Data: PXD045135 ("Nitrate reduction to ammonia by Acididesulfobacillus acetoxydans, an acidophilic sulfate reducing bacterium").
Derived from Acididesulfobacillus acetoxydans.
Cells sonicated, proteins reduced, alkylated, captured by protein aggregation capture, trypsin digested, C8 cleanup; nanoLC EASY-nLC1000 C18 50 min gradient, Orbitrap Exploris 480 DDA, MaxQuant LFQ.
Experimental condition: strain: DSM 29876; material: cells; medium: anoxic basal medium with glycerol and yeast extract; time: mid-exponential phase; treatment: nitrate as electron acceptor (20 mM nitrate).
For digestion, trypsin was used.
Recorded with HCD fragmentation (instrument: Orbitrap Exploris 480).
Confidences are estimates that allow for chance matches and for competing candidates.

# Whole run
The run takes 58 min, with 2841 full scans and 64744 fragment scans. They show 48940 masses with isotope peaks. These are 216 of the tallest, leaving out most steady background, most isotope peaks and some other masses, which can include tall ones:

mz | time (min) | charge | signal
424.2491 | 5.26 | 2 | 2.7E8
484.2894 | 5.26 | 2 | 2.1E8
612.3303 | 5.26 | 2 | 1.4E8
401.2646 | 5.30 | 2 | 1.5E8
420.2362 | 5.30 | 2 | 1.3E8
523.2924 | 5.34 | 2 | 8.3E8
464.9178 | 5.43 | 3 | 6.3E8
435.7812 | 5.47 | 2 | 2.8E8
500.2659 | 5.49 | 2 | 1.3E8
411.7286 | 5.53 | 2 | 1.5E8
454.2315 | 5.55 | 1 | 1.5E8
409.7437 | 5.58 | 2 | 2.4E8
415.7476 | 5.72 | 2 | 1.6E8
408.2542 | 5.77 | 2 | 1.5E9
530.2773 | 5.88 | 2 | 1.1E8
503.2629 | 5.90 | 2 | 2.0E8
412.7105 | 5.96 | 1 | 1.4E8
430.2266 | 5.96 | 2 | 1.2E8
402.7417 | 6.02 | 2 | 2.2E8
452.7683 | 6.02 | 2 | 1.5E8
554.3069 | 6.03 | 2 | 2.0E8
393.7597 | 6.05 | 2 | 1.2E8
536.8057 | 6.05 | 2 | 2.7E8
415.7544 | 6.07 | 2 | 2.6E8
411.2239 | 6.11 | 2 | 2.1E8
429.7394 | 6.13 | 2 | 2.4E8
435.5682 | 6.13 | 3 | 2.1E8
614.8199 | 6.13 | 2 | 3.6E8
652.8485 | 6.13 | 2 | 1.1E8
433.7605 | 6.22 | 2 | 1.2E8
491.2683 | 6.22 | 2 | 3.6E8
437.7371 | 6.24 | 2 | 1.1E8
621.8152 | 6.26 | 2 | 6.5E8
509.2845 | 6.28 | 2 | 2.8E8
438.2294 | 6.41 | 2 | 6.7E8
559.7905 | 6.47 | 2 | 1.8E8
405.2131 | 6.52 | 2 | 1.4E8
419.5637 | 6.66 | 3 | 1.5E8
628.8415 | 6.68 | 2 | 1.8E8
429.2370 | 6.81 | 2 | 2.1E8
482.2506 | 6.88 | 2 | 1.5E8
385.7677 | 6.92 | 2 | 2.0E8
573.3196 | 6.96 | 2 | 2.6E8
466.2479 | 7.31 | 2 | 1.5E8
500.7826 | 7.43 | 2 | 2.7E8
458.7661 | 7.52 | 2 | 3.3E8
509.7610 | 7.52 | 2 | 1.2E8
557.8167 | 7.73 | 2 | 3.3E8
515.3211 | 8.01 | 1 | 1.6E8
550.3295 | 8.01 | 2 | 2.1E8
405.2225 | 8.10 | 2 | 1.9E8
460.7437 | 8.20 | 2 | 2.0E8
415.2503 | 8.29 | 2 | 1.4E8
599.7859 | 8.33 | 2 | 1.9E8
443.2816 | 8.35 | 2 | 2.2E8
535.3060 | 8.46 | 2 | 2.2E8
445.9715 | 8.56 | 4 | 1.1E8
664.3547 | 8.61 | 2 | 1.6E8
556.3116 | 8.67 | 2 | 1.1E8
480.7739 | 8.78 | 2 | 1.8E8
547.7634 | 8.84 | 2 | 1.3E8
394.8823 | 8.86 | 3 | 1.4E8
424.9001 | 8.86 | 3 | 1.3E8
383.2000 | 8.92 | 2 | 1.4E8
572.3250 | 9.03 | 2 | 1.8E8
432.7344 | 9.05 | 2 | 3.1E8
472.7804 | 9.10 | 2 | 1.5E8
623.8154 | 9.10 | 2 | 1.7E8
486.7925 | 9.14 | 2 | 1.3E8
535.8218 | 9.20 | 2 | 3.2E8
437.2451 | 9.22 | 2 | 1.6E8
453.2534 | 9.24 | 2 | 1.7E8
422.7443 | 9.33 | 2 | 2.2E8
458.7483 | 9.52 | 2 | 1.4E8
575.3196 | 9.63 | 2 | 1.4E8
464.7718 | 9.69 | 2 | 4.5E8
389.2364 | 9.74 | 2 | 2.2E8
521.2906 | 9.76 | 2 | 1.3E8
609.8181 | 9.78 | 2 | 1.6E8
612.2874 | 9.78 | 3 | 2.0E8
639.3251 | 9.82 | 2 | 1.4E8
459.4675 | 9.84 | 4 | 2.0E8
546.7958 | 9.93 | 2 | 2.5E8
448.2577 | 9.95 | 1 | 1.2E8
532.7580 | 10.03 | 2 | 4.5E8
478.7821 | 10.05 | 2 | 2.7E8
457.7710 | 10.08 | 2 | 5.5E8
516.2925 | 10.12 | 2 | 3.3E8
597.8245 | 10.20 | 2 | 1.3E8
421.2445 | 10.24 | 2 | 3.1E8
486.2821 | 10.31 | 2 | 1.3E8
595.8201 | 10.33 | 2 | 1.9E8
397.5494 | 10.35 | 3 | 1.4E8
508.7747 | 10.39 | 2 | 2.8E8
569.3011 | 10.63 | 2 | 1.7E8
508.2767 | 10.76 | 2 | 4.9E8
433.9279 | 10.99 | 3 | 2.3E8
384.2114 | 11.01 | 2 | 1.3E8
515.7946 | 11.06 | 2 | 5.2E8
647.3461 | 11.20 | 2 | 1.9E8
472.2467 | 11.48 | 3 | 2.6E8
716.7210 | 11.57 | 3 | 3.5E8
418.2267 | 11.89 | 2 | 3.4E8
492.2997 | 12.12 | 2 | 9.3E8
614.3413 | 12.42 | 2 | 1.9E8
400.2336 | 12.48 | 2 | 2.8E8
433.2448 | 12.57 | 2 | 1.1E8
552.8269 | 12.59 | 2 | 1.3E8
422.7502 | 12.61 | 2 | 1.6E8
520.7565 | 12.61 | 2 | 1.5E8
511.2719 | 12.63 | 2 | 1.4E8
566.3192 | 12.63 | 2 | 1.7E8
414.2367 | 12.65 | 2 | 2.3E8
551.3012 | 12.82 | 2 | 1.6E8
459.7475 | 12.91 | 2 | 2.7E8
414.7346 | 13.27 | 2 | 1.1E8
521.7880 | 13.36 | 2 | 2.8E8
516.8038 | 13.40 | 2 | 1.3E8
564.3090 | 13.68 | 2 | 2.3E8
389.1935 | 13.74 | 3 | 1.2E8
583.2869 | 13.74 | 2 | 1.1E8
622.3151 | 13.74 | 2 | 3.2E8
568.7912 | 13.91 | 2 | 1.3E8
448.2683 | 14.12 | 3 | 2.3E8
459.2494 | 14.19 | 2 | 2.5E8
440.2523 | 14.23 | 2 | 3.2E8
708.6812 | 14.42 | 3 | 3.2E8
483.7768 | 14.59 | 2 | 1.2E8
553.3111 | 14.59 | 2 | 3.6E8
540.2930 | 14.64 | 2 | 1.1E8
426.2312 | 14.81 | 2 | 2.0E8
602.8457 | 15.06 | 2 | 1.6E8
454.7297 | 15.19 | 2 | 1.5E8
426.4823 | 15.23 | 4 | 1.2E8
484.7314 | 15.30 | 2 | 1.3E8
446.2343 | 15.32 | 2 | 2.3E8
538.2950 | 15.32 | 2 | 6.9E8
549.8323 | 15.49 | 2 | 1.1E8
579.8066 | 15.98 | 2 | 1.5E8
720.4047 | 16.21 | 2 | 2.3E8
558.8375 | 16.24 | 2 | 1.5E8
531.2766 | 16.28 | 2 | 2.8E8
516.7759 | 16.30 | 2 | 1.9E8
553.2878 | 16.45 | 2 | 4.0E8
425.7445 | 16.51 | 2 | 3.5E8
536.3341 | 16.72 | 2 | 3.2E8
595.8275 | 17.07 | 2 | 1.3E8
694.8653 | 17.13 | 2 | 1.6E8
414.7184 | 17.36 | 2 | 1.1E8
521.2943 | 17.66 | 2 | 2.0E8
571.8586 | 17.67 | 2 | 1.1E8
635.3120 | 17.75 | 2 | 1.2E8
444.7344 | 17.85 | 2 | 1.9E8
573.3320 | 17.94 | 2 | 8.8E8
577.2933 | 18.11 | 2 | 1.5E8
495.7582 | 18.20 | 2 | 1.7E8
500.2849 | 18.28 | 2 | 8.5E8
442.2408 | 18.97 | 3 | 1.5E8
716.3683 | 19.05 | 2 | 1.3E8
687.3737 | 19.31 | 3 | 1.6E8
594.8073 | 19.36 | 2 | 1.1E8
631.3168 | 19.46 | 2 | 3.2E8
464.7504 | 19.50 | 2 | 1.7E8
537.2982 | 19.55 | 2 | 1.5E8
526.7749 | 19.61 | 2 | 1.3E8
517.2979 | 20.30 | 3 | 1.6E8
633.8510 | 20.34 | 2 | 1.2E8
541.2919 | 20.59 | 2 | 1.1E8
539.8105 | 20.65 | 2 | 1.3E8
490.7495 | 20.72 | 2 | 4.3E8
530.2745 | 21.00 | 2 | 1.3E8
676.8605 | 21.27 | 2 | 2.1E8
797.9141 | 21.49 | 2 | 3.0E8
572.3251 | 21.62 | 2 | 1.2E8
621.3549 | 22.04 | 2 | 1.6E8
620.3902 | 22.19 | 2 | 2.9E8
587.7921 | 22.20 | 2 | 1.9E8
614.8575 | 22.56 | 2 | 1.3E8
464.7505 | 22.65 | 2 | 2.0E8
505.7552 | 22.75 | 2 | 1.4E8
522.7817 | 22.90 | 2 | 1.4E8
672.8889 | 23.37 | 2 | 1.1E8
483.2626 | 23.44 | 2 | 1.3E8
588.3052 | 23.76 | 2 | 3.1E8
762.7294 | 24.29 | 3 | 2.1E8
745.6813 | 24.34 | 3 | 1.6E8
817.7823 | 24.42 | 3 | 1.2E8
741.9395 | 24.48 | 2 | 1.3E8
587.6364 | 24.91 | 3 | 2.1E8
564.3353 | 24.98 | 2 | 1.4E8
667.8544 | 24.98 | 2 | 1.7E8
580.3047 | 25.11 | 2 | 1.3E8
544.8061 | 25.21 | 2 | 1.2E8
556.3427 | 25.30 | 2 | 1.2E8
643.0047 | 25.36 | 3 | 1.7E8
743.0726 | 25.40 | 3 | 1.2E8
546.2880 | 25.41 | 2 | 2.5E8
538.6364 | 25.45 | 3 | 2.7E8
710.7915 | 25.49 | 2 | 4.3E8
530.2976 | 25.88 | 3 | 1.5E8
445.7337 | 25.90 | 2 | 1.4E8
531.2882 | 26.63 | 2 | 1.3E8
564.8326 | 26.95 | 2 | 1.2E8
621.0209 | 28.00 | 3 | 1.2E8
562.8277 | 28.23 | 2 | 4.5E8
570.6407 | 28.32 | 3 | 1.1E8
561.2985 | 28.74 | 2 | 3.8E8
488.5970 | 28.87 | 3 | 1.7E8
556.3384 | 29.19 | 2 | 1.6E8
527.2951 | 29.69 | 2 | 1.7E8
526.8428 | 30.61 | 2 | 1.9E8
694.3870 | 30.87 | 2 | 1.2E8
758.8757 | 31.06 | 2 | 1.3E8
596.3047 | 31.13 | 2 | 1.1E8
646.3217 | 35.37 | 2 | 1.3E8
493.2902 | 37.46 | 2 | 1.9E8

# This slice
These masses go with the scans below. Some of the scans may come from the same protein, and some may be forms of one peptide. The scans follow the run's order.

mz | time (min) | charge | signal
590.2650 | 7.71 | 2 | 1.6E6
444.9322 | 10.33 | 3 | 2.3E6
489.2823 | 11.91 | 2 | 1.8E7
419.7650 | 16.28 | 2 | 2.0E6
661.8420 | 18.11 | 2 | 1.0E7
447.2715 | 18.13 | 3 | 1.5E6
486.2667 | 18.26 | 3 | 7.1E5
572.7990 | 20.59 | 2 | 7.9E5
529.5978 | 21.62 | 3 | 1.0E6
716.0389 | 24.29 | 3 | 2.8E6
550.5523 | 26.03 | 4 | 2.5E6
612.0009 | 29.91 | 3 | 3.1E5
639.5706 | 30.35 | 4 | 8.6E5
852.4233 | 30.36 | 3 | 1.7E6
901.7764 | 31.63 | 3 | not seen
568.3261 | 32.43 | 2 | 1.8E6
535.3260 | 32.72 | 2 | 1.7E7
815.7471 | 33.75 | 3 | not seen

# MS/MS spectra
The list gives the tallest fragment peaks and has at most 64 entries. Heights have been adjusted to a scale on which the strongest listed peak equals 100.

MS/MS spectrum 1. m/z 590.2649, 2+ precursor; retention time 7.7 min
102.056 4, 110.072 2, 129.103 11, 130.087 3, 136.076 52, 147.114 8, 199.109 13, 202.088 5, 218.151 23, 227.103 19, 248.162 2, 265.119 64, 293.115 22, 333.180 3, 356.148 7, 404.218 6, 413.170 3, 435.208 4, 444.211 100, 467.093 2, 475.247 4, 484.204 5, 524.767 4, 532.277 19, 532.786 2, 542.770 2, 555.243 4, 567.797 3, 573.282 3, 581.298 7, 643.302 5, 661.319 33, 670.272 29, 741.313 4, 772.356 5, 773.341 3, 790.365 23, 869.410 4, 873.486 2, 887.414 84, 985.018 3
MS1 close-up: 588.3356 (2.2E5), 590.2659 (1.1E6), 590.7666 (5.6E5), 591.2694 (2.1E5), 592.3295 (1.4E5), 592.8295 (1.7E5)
Fragment annotation: y1 +K = 147.114, y2 +A = 218.151, y3 +D = 333.180, y4 +A = 404.218, y6 +GA = 532.277, y7 +E = 661.319, y8 +E = 790.365, y9 +P = 887.414, y9(2+) = 444.211, b2 +YE = 293.115, y1-H2O = 129.103, y1-NH3 = 130.087, y7-H2O = 643.302, y8-H2O = 772.356, y8-NH3 = 773.341, y9-H2O = 869.410, y9-H2O(2+) = 435.208, a2 = 265.119, int EP-CO = 199.109, int EP = 227.103, int EPE = 356.148, int PEEG = 413.170, int PEEGA = 484.204, int PEEGAA = 555.243, imm. E = 102.056, imm. Y = 136.076
Candidate: YEPEEGAADAK (confidence 99%)
Source protein: Uncharacterized protein (DEACI_0376, A0A8S0X0C4)

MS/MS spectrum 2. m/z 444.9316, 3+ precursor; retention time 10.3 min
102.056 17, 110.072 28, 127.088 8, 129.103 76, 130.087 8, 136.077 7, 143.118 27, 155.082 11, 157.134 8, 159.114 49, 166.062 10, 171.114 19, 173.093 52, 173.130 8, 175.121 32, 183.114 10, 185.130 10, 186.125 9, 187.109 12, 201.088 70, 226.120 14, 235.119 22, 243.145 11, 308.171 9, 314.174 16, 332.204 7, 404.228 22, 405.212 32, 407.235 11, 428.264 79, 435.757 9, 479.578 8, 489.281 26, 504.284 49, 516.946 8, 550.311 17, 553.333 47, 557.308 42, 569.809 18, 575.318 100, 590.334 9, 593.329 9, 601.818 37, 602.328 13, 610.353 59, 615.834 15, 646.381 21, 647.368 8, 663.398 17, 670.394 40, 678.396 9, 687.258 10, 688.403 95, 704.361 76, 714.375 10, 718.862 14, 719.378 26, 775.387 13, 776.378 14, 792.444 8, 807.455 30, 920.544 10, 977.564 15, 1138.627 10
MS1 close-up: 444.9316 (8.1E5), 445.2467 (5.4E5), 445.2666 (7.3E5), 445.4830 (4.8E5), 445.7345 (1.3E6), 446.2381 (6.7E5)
Fragment annotation: y1 +R = 175.121, y4 +PGV = 428.264, y5 +E = 557.308, y6 +I = 670.394, y7 +H = 807.455, y7(2+) = 404.228, y8 +L = 920.544, y9 +G = 977.564, y9(2+) = 489.281, y10(2+) +K = 553.333, y11(2+) +N = 610.353, y11(3+) = 407.235, b6 = 663.398, b6(2+) = 332.204, b6-NH3 = 646.381, imm. E = 102.056, imm. H = 110.072
Candidate: INKGLHIEPGVR (confidence 99%)
Source protein: Methionine biosynthesis MetW (DEACI_0197, A0A8S0WVG6)

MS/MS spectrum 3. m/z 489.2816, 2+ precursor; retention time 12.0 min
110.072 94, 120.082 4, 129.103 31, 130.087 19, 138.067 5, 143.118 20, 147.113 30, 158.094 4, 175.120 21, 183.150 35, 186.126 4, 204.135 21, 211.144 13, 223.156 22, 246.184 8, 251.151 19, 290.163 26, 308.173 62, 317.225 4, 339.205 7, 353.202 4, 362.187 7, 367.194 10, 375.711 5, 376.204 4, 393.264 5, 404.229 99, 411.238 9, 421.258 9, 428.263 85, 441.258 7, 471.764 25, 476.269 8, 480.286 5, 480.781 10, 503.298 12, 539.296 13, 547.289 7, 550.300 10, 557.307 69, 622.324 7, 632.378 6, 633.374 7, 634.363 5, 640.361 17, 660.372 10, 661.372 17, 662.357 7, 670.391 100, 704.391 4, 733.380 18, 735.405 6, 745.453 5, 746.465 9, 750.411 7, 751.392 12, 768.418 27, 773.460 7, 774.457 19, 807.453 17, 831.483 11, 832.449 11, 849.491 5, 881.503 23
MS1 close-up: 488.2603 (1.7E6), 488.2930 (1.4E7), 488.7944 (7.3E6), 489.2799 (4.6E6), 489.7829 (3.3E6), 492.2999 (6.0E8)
Relative to scan 2, this peptide measures about 355.22 Da lighter. Recurring here: that scan's y1, y4, y5, y6, y7 and y7(2+). Shifted by that mass: that scan's b6 to 308.173 (b3 here).
Fragment annotation: y1 +R = 175.120, y4 +PGV = 428.263, y5 +E = 557.307, y6 +I = 670.391, y7 +H = 807.453, y7(2+) = 404.229, b3 +GLH = 308.173, b4 +I = 421.258, b5 +E = 550.300, y1-NH3 = 158.094, y4-NH3 = 411.238, y5-H2O = 539.296, b3-H2O = 290.163, a2 = 143.118, a4 = 393.264, int LH-CO = 223.156, int LH = 251.151, imm. H = 110.072
Candidate: GLHIEPGVR (confidence 99%)
Source protein: Methionine biosynthesis MetW (DEACI_0197, A0A8S0WVG6)

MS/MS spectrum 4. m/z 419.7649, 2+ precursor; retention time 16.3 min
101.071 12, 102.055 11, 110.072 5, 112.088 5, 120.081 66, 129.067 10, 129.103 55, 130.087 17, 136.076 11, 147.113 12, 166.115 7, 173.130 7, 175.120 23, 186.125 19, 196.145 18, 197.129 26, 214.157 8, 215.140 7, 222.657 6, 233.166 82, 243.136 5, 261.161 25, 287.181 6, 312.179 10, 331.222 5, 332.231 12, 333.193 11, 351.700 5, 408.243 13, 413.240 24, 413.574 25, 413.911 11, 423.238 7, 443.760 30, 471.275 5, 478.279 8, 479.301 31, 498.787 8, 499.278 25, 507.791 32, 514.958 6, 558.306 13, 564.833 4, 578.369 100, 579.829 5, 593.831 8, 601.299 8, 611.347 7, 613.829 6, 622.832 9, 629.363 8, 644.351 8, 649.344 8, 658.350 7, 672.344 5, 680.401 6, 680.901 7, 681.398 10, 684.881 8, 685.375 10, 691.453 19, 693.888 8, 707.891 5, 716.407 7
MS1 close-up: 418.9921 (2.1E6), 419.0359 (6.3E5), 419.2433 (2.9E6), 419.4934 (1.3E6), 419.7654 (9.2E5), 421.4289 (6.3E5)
Fragment annotation: y1 +K = 147.113, y3 +GK = 332.231, y4 +F = 479.301, y5 +V = 578.369, y6 +I = 691.453, b2 +FI = 261.161, y1-H2O = 129.103, y1-NH3 = 130.087, a2 = 233.166, int FGK = 333.193, imm. F = 120.081
Candidate: FIVFGKK (confidence 99%)
Source protein: Methionine biosynthesis MetW (DEACI_0197, A0A8S0WVG6)

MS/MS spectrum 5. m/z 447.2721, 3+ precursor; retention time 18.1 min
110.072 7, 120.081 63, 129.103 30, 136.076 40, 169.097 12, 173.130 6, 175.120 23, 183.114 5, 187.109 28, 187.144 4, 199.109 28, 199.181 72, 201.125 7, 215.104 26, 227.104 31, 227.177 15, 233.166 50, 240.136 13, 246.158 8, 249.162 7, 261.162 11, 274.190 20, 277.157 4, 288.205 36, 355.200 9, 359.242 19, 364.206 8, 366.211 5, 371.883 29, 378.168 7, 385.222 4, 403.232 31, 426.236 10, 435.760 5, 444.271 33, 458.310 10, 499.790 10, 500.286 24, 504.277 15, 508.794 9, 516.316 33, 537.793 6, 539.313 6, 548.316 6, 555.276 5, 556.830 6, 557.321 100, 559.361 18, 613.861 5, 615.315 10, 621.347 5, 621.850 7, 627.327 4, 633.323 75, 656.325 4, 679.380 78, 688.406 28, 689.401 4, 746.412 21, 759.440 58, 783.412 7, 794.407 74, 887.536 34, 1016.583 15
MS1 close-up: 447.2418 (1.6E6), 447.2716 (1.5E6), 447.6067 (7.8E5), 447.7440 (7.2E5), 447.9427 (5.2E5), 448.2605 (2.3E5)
Fragment annotation: y1 +R = 175.120, y2 +A = 246.158, y3 +L = 359.242, y4 +V = 458.310, y5 +T = 559.361, y6 +E = 688.406, y7 +A = 759.440, y8 +K = 887.536, y8(2+) = 444.271, y9 +E = 1016.583, y9(2+) = 508.794, y10(2+) +P = 557.321, y10(3+) = 371.883, y11(2+) +L = 613.861, b2 +LL = 227.177, y8-NH3(2+) = 435.760, y9-H2O(2+) = 499.790, y9-NH3(2+) = 500.286, y10-H2O(2+) = 548.316, b10-NH3(2+) = 539.313, a2 = 199.181, int PEK = 355.200, int PEKA = 426.236, int PEKAET = 656.325
Candidate: LLPEKAETVLAR (confidence 99%)
Source protein: 5-(Carboxyamino)imidazole ribonucleotide mutase (DEACI_2546, A0A8S0XC17)
Probable co-eluting peptide: VDYIEVR (2+), giving b2 = 215.104, y2 = 274.190, b3 = 378.168, y3 = 403.232, y4 = 516.316, y5 = 679.380, y6 = 794.407

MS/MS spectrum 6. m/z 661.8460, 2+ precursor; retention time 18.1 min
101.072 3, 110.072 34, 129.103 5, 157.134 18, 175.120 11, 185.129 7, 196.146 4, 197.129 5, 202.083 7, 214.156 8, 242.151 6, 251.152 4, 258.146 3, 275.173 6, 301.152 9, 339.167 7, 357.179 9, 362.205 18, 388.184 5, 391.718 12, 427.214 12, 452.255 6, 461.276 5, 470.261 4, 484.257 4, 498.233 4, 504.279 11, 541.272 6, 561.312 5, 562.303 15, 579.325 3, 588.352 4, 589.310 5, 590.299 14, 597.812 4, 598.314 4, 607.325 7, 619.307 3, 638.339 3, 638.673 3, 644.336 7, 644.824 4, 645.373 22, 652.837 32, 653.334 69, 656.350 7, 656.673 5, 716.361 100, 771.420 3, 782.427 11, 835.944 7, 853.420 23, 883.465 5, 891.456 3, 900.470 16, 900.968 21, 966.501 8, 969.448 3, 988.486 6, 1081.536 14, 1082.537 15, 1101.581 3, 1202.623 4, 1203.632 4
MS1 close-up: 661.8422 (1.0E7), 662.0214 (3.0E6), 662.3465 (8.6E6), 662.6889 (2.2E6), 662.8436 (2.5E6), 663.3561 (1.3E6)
Fragment annotation: y1 +R = 175.120, y4 +ELS = 504.279, y5 +D = 619.307, y6 +P = 716.361, y7 +H = 853.420, y7(2+) = 427.214, y8 +L = 966.501, y9 +D = 1081.536, y9(2+) = 541.272, y10(2+) +L = 597.812, b2 +QL = 242.151, b3 +D = 357.179, b4 +L = 470.261, b5 +H = 607.325, y5-H2O(2+) = 301.152, b3-H2O = 339.167, b4-H2O = 452.255, b5-H2O = 589.310, b5-NH3 = 590.299, a1 = 101.072, a2 = 214.156, a5 = 579.325, precursor-H2O(2+) = 652.837, precursor-NH3(2+) = 653.334, int LH = 251.152, imm. H = 110.072, y10(2+)+i = 598.314, y9+i = 1082.537
Candidate: QLDLHPDELSR (confidence 99%)
Source protein: Methionine biosynthesis MetW (DEACI_0197, A0A8S0WVG6)
Probable co-eluting peptide: ALEEGRFGQLTHGQATIR (3+), giving b2 = 185.129, y5 = 588.352, y6 = 645.373, y7 = 782.427, b9 = 988.486, b10 = 1101.581, b11 = 1202.623

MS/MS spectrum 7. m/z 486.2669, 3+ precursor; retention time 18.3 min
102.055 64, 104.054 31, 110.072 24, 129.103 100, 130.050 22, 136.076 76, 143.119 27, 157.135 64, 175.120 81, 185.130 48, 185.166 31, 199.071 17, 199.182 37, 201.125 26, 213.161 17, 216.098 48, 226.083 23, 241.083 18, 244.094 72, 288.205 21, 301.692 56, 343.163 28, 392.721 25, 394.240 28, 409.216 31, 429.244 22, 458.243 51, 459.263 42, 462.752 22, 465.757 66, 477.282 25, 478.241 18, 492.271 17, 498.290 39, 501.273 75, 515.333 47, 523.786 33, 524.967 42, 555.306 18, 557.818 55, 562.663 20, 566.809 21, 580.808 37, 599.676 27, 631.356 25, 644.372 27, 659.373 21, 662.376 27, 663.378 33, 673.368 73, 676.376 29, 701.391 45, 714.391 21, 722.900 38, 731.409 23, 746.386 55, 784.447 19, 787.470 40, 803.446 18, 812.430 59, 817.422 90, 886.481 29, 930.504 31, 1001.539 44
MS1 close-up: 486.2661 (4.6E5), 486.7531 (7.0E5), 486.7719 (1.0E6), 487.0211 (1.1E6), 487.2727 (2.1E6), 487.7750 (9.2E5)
Fragment annotation: y1 +R = 175.120, y5 = 631.356, y6 +D = 746.386, y7 +A = 817.422, y7(2+) = 409.216, y8 +L = 930.504, y8(2+) = 465.757, y9 +A = 1001.539, y9(2+) = 501.273, y10(2+) +L = 557.818, b2 +NE = 244.094, b3 +V = 343.163, y9-H2O(2+) = 492.271, b2-H2O = 226.083, a2 = 216.098, imm. E = 102.055
Candidate: NEVLALADEQAKR (confidence 99%)
Source protein: Methionine biosynthesis MetW (DEACI_0197, A0A8S0WVG6)

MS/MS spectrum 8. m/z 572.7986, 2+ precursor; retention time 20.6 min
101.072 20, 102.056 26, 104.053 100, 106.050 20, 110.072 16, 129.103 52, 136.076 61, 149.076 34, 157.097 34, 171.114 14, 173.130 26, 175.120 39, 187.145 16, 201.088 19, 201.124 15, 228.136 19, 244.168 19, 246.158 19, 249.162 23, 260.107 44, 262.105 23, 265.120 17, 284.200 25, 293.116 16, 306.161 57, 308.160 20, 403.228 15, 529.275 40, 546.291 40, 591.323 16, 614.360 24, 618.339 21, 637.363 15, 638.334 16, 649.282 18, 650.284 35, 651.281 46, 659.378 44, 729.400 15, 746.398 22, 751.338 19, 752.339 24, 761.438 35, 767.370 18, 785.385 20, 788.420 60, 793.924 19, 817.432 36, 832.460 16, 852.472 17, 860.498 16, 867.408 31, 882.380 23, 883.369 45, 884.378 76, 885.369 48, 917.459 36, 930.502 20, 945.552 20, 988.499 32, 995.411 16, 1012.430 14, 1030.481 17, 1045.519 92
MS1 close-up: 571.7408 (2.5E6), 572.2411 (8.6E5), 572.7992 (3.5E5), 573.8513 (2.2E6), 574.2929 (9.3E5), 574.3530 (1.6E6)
Fragment annotation: y1 +R = 175.120, y3 +EV = 403.228, y4 +E[Methyl] = 546.291, y5 +L = 659.378, y6 +E = 788.420, y7 +E = 917.459, y8 +A = 988.499, y9 +G = 1045.519, b2 +VG = 157.097, b3 +A = 228.136, a2 = 129.103, imm. E = 102.056
Candidate: VGAEELE[Methyl]EVR (confidence 80%) / VGAEELEE[Methyl]VR (confidence 10%)
Positional isomers that this scan does not fully resolve.
Source protein: Methionine biosynthesis MetW (DEACI_0197, A0A8S0WVG6)

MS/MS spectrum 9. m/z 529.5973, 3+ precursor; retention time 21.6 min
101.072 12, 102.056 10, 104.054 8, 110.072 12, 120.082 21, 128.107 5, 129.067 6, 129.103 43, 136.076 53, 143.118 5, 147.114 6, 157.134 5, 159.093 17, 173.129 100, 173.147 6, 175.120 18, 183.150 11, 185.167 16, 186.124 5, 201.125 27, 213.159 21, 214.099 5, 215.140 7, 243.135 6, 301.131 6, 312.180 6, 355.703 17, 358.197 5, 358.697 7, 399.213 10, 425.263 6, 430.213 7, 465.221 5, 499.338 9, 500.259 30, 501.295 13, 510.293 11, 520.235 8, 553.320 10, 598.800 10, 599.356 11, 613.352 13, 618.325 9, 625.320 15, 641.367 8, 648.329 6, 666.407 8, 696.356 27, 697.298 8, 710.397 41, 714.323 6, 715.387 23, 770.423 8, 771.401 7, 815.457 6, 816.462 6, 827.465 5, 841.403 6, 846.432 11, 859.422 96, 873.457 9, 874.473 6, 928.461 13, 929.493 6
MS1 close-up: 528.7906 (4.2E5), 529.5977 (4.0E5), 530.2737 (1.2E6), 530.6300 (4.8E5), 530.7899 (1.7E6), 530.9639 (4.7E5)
Fragment annotation: y1 +R = 175.120, y2 +H = 312.180, y3 +S = 399.213, y4 +T = 500.259, y5 +I = 613.352, y6 +P = 710.397, y6(2+) = 355.703, y7 +Y = 873.457, b2 +WN = 301.131, b6 = 714.323, b6-NH3 = 697.298, imm. E = 102.056, imm. H = 110.072, imm. Y = 136.076, imm. W = 159.093
Candidate: WNVNAEYPITSHR (confidence 99%)
Source protein: Methionine biosynthesis MetW (DEACI_0197, A0A8S0WVG6)
Probable co-eluting peptide: SIYADSYLK (2+), giving y1 = 147.114, b2 = 201.125, y4 = 510.293, y5 = 625.320, y6 = 696.356, y7 = 859.422

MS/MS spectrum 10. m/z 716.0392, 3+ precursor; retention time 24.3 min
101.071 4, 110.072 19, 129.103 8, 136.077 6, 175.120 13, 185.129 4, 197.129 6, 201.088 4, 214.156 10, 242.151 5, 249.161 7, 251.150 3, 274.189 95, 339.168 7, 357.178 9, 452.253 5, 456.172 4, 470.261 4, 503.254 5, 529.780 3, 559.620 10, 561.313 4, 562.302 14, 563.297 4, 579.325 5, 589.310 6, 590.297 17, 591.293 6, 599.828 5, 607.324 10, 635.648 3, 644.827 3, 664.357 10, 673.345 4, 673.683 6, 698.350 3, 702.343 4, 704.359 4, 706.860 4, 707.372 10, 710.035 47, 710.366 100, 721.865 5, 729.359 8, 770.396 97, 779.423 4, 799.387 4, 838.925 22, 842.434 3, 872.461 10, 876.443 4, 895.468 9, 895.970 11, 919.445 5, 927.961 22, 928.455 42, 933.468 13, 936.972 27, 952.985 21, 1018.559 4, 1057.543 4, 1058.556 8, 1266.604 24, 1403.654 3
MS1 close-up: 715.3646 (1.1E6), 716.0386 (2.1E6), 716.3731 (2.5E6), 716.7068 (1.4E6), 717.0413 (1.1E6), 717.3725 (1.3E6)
Against scan 6, the neutral mass is about 823.42 Da heavier. Recurring here: scan 6's b2, b3, b4, b5 and y1. Shifted by that mass, divided by the ion's charge: that scan's y7(2+) to 838.925 (y15(2+) here), y9(2+) to 952.985 (y17(2+) here).
Fragment annotation: y1 +R = 175.120, y2 +V = 274.189, y5 +GGD = 503.254, y7 +PE = 729.359, y8 +I = 842.434, y11(2+) +LSR = 599.828, y12(2+) +E = 664.357, y13(2+) +D = 721.865, y14(2+) +P = 770.396, y15(2+) +H = 838.925, y16(2+) +L = 895.468, y17(2+) +D = 952.985, b2 +QL = 242.151, b3 +D = 357.178, b4 +L = 470.261, b5 +H = 607.324, b17(2+) = 936.972, b3-H2O = 339.168, b4-H2O = 452.253, b5-H2O = 589.310, b5-NH3 = 590.297, b17-H2O(2+) = 927.961, b17-NH3(2+) = 928.455, a1 = 101.071, a2 = 214.156, a5 = 579.325, precursor-H2O(3+) = 710.035, precursor-NH3(3+) = 710.366, int LH = 251.150, int PEGGD = 456.172, int PDELSR = 698.350, imm. H = 110.072, y16(2+)+i = 895.970
Candidate: QLDLHPDELSRIPEGGDVR (confidence 99%)
Source protein: Methionine biosynthesis MetW (DEACI_0197, A0A8S0WVG6)

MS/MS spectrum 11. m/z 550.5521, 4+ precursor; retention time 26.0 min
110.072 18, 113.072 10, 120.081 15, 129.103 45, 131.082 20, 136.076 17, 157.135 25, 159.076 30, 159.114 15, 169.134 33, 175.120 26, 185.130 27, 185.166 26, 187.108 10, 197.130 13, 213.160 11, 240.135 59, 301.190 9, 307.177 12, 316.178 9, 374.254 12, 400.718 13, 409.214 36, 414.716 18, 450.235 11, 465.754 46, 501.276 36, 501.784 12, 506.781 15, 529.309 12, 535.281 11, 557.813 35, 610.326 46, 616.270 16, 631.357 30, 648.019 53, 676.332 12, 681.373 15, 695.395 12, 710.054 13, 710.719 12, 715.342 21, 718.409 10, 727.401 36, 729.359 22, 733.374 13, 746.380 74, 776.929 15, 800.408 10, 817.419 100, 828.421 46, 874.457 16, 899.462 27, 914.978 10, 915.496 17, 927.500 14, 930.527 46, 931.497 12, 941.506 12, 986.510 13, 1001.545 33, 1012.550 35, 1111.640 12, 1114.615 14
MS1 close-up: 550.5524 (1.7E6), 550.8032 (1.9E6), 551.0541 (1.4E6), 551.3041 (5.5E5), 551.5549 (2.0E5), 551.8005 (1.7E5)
Relative to scan 7, the neutral mass is about 742.40 Da heavier. The peaks in common include scan 7's y5, y6, y7, y7(2+), y8(2+), y9, y9(2+) and y10(2+).
Fragment annotation: y1 +R = 175.120, y3 +AK = 374.254, y5 +EQ = 631.357, y5(2+) = 316.178, y6 +D = 746.380, y7 +A = 817.419, y7(2+) = 409.214, y8(2+) +L = 465.754, y9 +A = 1001.545, y9(2+) = 501.276, y10 +L = 1114.615, y10(2+) = 557.813, y16(2+) = 914.978, y16(3+) = 610.326, y17(3+) +L = 648.019, y19(3+) +SV = 710.054, b2 +AS = 159.076, b14(2+) = 727.401, y5-H2O(2+) = 307.177, y6-NH3 = 729.359, y18-NH3(2+) = 1012.550, b3-H2O = 240.135, b14-H2O(2+) = 718.409, a2 = 131.082, int LA-CO = 157.135, int SV-CO = 159.114, int LA = 185.130, int VL-CO = 185.166, int SV = 187.108, int VL = 213.160
Candidate: ASVLSERNEVLALADEQAKR (confidence 99%)
Source protein: Methionine biosynthesis MetW (DEACI_0197, A0A8S0WVG6)

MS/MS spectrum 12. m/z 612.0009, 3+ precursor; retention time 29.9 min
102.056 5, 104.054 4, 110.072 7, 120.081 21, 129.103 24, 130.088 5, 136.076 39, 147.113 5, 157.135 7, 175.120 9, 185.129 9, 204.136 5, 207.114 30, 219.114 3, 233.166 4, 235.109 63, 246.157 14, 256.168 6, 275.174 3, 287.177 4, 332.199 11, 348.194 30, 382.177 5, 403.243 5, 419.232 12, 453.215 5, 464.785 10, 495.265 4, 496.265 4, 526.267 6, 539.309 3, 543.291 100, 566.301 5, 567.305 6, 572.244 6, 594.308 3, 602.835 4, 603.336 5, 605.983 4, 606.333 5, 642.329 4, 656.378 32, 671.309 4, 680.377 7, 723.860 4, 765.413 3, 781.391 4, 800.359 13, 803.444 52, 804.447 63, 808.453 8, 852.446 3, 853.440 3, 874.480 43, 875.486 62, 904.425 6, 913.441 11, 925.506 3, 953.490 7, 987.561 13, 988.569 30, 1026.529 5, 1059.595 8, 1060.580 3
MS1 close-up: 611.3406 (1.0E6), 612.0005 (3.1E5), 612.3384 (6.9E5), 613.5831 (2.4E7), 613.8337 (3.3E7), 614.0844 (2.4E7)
Fragment annotation: y1 +K = 147.113, y2 +G = 204.136, y3 +A = 275.174, y7 = 808.453, b5 = 572.244, b6 +V = 671.309, b7 +E = 800.359, b8 +L = 913.441, b9 +L = 1026.529, b11(2+) +KE = 642.329, b12(2+) +Y = 723.860, y1-H2O = 129.103, y1-NH3 = 130.088, y12-H2O(2+) = 680.377, precursor-H2O(3+) = 605.983, imm. E = 102.056, imm. Y = 136.076
Candidate: ADRNDVELLKEYLAGK (confidence 90%)
Source protein: Methionine biosynthesis MetW (DEACI_0197, A0A8S0WVG6)
Probable co-eluting peptide: YALAFIPAEAR (2+), giving y1 = 175.120, b2 = 235.109, y2 = 246.157, b3 = 348.194, b4 = 419.232, y5 = 543.291, b5 = 566.301, y6 = 656.378, y7 = 803.444, y8 = 874.480, y9 = 987.561

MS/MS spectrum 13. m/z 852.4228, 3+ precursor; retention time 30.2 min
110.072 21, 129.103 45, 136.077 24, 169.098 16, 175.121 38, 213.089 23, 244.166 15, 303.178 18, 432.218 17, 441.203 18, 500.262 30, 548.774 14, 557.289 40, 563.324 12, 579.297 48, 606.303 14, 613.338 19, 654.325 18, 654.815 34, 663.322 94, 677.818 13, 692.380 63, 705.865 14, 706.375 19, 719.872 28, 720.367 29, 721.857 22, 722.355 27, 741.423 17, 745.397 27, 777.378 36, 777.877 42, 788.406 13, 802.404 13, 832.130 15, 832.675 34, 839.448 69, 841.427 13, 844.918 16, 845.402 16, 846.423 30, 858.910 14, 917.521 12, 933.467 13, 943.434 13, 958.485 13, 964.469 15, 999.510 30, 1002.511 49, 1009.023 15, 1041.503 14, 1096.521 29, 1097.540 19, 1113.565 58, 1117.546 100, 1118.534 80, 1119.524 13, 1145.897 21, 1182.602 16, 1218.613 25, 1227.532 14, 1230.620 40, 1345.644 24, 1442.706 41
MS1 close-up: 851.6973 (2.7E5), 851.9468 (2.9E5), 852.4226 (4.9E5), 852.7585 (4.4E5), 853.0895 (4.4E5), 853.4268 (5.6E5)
Fragment annotation: y1 +R = 175.121, y2 +Q = 303.178, y3 +E = 432.218, y4 +F = 579.297, y5 +L = 692.380, y6 +F = 839.448, y7 +Y = 1002.511, y8 +D = 1117.546, y9 +I = 1230.620, y10 +D = 1345.644, y11 +P = 1442.706, y11(2+) = 721.857, b5 = 613.338, b6 +K = 741.423, b8 +EE = 999.510, b8(2+) = 500.262, b9 +N = 1113.565, b9(2+) = 557.289, b11(2+) +PD = 663.322, b12(2+) +I = 719.872, b13(2+) +D = 777.378, b14(2+) +Y = 858.910, b9-NH3 = 1096.521, b9-NH3(2+) = 548.774, b11-H2O(2+) = 654.325, b11-NH3(2+) = 654.815, b18-NH3(2+) = 1118.534, precursor-H2O(3+) = 846.423, int PD = 213.089, int PDID = 441.203, imm. Y = 136.077, y11(2+)+i = 722.355, b13(2+)+i = 777.877
Candidate: LVREDKEENPDIDYFLFEQR (confidence 99%)
Source protein: Methionine biosynthesis MetW (DEACI_0197, A0A8S0WVG6)

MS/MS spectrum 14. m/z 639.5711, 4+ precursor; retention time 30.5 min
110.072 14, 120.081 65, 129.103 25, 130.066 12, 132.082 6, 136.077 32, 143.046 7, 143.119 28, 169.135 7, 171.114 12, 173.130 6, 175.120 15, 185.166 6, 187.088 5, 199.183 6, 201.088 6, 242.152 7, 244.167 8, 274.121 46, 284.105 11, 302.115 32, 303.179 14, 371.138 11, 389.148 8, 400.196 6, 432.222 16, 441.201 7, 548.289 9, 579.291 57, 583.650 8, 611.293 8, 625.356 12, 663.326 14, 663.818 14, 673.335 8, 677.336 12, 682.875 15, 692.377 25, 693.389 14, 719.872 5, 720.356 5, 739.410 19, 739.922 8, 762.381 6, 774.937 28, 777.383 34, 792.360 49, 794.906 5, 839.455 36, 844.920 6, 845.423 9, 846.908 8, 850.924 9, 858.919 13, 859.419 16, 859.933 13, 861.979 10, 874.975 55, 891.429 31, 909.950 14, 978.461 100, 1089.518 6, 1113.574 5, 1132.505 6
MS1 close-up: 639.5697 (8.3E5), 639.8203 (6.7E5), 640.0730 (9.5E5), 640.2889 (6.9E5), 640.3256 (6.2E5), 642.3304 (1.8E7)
Same neutral mass as scan 13, at another charge and at about the same time. Recurring here: scan 13's b13(2+), b14(2+), y1, y2, y3, y4, y5 and y6.
Fragment annotation: y1 +R = 175.120, y2 +Q = 303.179, y3 +E = 432.222, y4 +F = 579.291, y5 +L = 692.377, y6 +F = 839.455, y10(2+) = 673.335, b9 = 1113.574, b11(2+) +PD = 663.326, b12(2+) +I = 719.872, b13(2+) +D = 777.383, b14(2+) +Y = 858.919, b9-H2O(2+) = 548.289, a2 = 185.166, int PDID = 441.201, imm. F = 120.081, imm. Y = 136.077, b14(2+)+i = 859.419
Candidate: LVREDKEENPDIDYFLFEQR (confidence 99%)
Source protein: Methionine biosynthesis MetW (DEACI_0197, A0A8S0WVG6)
Probable co-eluting peptide: DWSVDEELMR (2+), giving b2 = 302.115, b3 = 389.148, y5 = 677.336, y6 = 792.360, y7 = 891.429, y8 = 978.461

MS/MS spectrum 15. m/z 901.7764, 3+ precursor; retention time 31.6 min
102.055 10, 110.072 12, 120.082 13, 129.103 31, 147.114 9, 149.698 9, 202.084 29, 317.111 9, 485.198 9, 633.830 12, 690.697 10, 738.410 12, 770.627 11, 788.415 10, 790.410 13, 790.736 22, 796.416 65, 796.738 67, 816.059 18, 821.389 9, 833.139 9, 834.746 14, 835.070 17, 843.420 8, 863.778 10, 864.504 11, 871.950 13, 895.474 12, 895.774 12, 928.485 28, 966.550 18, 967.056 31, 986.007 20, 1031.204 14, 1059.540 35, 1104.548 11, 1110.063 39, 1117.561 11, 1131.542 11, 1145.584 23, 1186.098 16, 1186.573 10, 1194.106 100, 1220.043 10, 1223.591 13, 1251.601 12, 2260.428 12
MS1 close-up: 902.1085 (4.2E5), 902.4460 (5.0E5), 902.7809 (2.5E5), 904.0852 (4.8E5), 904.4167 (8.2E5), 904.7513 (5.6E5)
Fragment annotation: y6 = 788.415, y14(2+) = 871.950, y15(2+) +I = 928.485, y16(2+) +D = 986.007, y17(2+) +F = 1059.540, y18(2+) +T = 1110.063, y19(2+) +A = 1145.584, y20(2+) +P = 1194.106, y21(2+) +D = 1251.601, y21(3+) = 834.746, b2 +NS = 202.084, b3 +D = 317.111, b5 +PA = 485.198, y9-NH3 = 1104.548, precursor-H2O(3+) = 895.774, imm. E = 102.055, imm. H = 110.072, imm. F = 120.082
Candidate: NSDPATFDIHDRVNYAVEHSFLR (confidence 90%)
Source protein: HD/PDEase domain protein (DEACI_2357, A0A8S0X5I9)

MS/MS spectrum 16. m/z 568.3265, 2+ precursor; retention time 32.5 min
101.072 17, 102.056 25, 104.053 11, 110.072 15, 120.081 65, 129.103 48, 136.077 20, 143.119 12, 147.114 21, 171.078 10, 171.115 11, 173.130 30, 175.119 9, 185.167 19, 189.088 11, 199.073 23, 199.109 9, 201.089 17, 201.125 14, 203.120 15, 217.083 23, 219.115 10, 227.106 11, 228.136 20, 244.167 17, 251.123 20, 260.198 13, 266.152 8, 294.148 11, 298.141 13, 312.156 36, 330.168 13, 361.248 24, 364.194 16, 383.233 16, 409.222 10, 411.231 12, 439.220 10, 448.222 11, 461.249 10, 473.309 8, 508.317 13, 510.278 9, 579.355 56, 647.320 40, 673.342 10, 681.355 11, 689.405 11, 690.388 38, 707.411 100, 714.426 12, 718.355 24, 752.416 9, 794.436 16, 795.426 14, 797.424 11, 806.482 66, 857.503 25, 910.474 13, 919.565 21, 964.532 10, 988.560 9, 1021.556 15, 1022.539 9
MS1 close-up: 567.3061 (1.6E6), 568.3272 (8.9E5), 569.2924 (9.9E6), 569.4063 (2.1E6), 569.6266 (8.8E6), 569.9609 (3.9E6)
Fragment annotation: y1 +K = 147.114, y2 +L = 260.198, y3 +T = 361.248, y4 +F = 508.317, y5 +A = 579.355, y6 +Q = 707.411, y7 +V = 806.482, y8 +L = 919.565, b2 +ES = 217.083, b3 +L = 330.168, y1-H2O = 129.103, y6-H2O = 689.405, y6-NH3 = 690.388, b2-H2O = 199.073, b3-H2O = 312.156, b4-H2O = 411.231, a1 = 102.056, a2 = 189.088, int SL-CO = 173.130, int SL = 201.125, int AF = 219.115, int VQ = 228.136, int QAFT = 448.222, imm. Q = 101.072, imm. F = 120.081
Candidate: ESLVQAFTLK (confidence 99%)
Source protein: Uncharacterized protein (DEACI_0376, A0A8S0X0C4)

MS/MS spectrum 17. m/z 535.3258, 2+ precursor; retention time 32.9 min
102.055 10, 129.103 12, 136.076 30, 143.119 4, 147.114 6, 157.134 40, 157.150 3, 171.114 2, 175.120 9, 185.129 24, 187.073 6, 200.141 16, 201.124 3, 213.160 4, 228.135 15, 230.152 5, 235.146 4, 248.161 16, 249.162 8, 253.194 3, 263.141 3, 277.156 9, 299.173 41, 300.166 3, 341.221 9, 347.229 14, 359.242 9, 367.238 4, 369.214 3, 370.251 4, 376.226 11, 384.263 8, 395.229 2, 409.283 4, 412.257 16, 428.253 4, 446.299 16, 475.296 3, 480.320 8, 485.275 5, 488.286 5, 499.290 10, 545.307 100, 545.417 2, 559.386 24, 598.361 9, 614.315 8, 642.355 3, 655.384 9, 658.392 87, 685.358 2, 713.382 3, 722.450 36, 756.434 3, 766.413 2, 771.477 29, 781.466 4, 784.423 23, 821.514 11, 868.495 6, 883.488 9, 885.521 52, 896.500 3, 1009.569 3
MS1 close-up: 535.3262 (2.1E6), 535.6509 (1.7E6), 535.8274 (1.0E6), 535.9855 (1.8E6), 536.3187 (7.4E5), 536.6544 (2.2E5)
Fragment annotation: y1 +R = 175.120, y3 +LA = 359.242, y4 +E = 488.286, y5 +G = 545.307, y6 +L = 658.392, y7 +L = 771.477, y8 +N = 885.521, b2 +AL = 185.129, b3 +N = 299.173, b4 +L = 412.257, y8-NH3 = 868.495, b4-NH3 = 395.229, a2 = 157.134, a4 = 384.263, int GE = 187.073, int LN-CO = 200.141, int LN = 228.135, int LNL = 341.221, imm. E = 102.055
Candidate: ALNLLGELAR (confidence 99%)
Source protein: Methionine biosynthesis MetW (DEACI_0197, A0A8S0WVG6)
Probable co-eluting peptide: GLKAEVGEVYLVVTK (3+), giving y1 = 147.114, b2 = 171.114, y2 = 248.161, y3 = 347.229, y4 = 446.299, b5 = 499.290, y5 = 559.386, b6 = 598.361, b7 = 655.384, y6 = 722.450, b8 = 784.423, y7 = 821.514, b9 = 883.488

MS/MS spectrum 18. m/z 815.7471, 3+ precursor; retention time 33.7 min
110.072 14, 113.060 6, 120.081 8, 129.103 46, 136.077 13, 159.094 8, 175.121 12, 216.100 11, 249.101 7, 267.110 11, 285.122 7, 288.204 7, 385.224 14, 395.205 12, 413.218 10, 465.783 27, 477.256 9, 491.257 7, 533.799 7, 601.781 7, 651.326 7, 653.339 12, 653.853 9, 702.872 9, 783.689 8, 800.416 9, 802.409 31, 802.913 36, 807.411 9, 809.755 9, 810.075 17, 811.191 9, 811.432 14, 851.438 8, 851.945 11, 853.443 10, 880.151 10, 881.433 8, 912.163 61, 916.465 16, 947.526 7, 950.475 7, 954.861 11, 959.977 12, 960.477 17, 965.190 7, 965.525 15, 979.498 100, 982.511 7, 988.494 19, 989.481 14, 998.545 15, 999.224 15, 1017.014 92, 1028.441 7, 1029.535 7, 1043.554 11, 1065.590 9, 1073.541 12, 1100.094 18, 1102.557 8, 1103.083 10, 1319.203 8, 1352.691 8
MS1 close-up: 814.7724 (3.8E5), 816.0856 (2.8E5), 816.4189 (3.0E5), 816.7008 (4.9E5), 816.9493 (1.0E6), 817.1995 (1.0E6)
Fragment annotation: y1 +R = 175.121, y2 +L = 288.204, y11(2+) = 653.853, y14(2+) +PAE = 802.409, y15(2+) +V = 851.945, y16(2+) +E = 916.465, y17(2+) +S = 959.977, y18(2+) +G = 988.494, y19(2+) +G = 1017.014, y20(2+) +L = 1073.541, b6 = 413.218, y18-H2O(2+) = 979.498, b6-H2O = 395.205, a6 = 385.224, precursor-NH3(3+) = 810.075, imm. F = 120.081, y14(2+)+i = 802.913, y17(2+)+i = 960.477
Candidate: GAGGGLGGSEVPAEGEFSRLEAELR (confidence 90%)
Source protein: Methionine biosynthesis MetW (DEACI_0197, A0A8S0WVG6)

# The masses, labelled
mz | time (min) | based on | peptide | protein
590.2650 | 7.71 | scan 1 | YEPEEGAADAK | Uncharacterized protein (A0A8S0X0C4)
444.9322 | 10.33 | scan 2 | INKGLHIEPGVR | Methionine biosynthesis MetW (A0A8S0WVG6)
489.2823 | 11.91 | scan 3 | GLHIEPGVR | Methionine biosynthesis MetW (A0A8S0WVG6)
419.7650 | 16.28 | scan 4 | FIVFGKK | Methionine biosynthesis MetW (A0A8S0WVG6)
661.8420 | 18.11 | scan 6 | QLDLHPDELSR | Methionine biosynthesis MetW (A0A8S0WVG6)
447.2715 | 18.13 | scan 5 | LLPEKAETVLAR | 5-(Carboxyamino)imidazole ribonucleotide mutase (A0A8S0XC17)
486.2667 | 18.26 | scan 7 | NEVLALADEQAKR | Methionine biosynthesis MetW (A0A8S0WVG6)
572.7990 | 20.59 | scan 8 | VGAEELE[Methyl]EVR (site uncertain) | Methionine biosynthesis MetW (A0A8S0WVG6)
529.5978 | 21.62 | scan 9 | WNVNAEYPITSHR | Methionine biosynthesis MetW (A0A8S0WVG6)
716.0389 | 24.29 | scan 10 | QLDLHPDELSRIPEGGDVR | Methionine biosynthesis MetW (A0A8S0WVG6)
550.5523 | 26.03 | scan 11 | ASVLSERNEVLALADEQAKR | Methionine biosynthesis MetW (A0A8S0WVG6)
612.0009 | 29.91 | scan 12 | ADRNDVELLKEYLAGK | Methionine biosynthesis MetW (A0A8S0WVG6)
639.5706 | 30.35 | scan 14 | LVREDKEENPDIDYFLFEQR | Methionine biosynthesis MetW (A0A8S0WVG6)
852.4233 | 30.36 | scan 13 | LVREDKEENPDIDYFLFEQR | Methionine biosynthesis MetW (A0A8S0WVG6)
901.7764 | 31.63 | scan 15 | NSDPATFDIHDRVNYAVEHSFLR | HD/PDEase domain protein (A0A8S0X5I9)
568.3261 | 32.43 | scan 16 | ESLVQAFTLK | Uncharacterized protein (A0A8S0X0C4)
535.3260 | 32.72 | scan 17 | ALNLLGELAR | Methionine biosynthesis MetW (A0A8S0WVG6)
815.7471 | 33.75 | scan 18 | GAGGGLGGSEVPAEGEFSRLEAELR | Methionine biosynthesis MetW (A0A8S0WVG6)

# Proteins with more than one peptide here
- Scans 1 and 16: 2 peptides of Uncharacterized protein (DEACI_0376, A0A8S0X0C4). These scans cover residues 100-109 and 145-155 of its 207 residues.
- Scans 2, 3, 4, 6, 7, 8, 9, 10, 11, 12, 13, 14, 17 and 18: 13 peptides of Methionine biosynthesis MetW (DEACI_0197, A0A8S0WVG6). These scans cover residues 30-54, 60-72, 78-84, 111-120, 168-193, 226-245, 265-276, 281-300 and 463-481 of its 518 residues.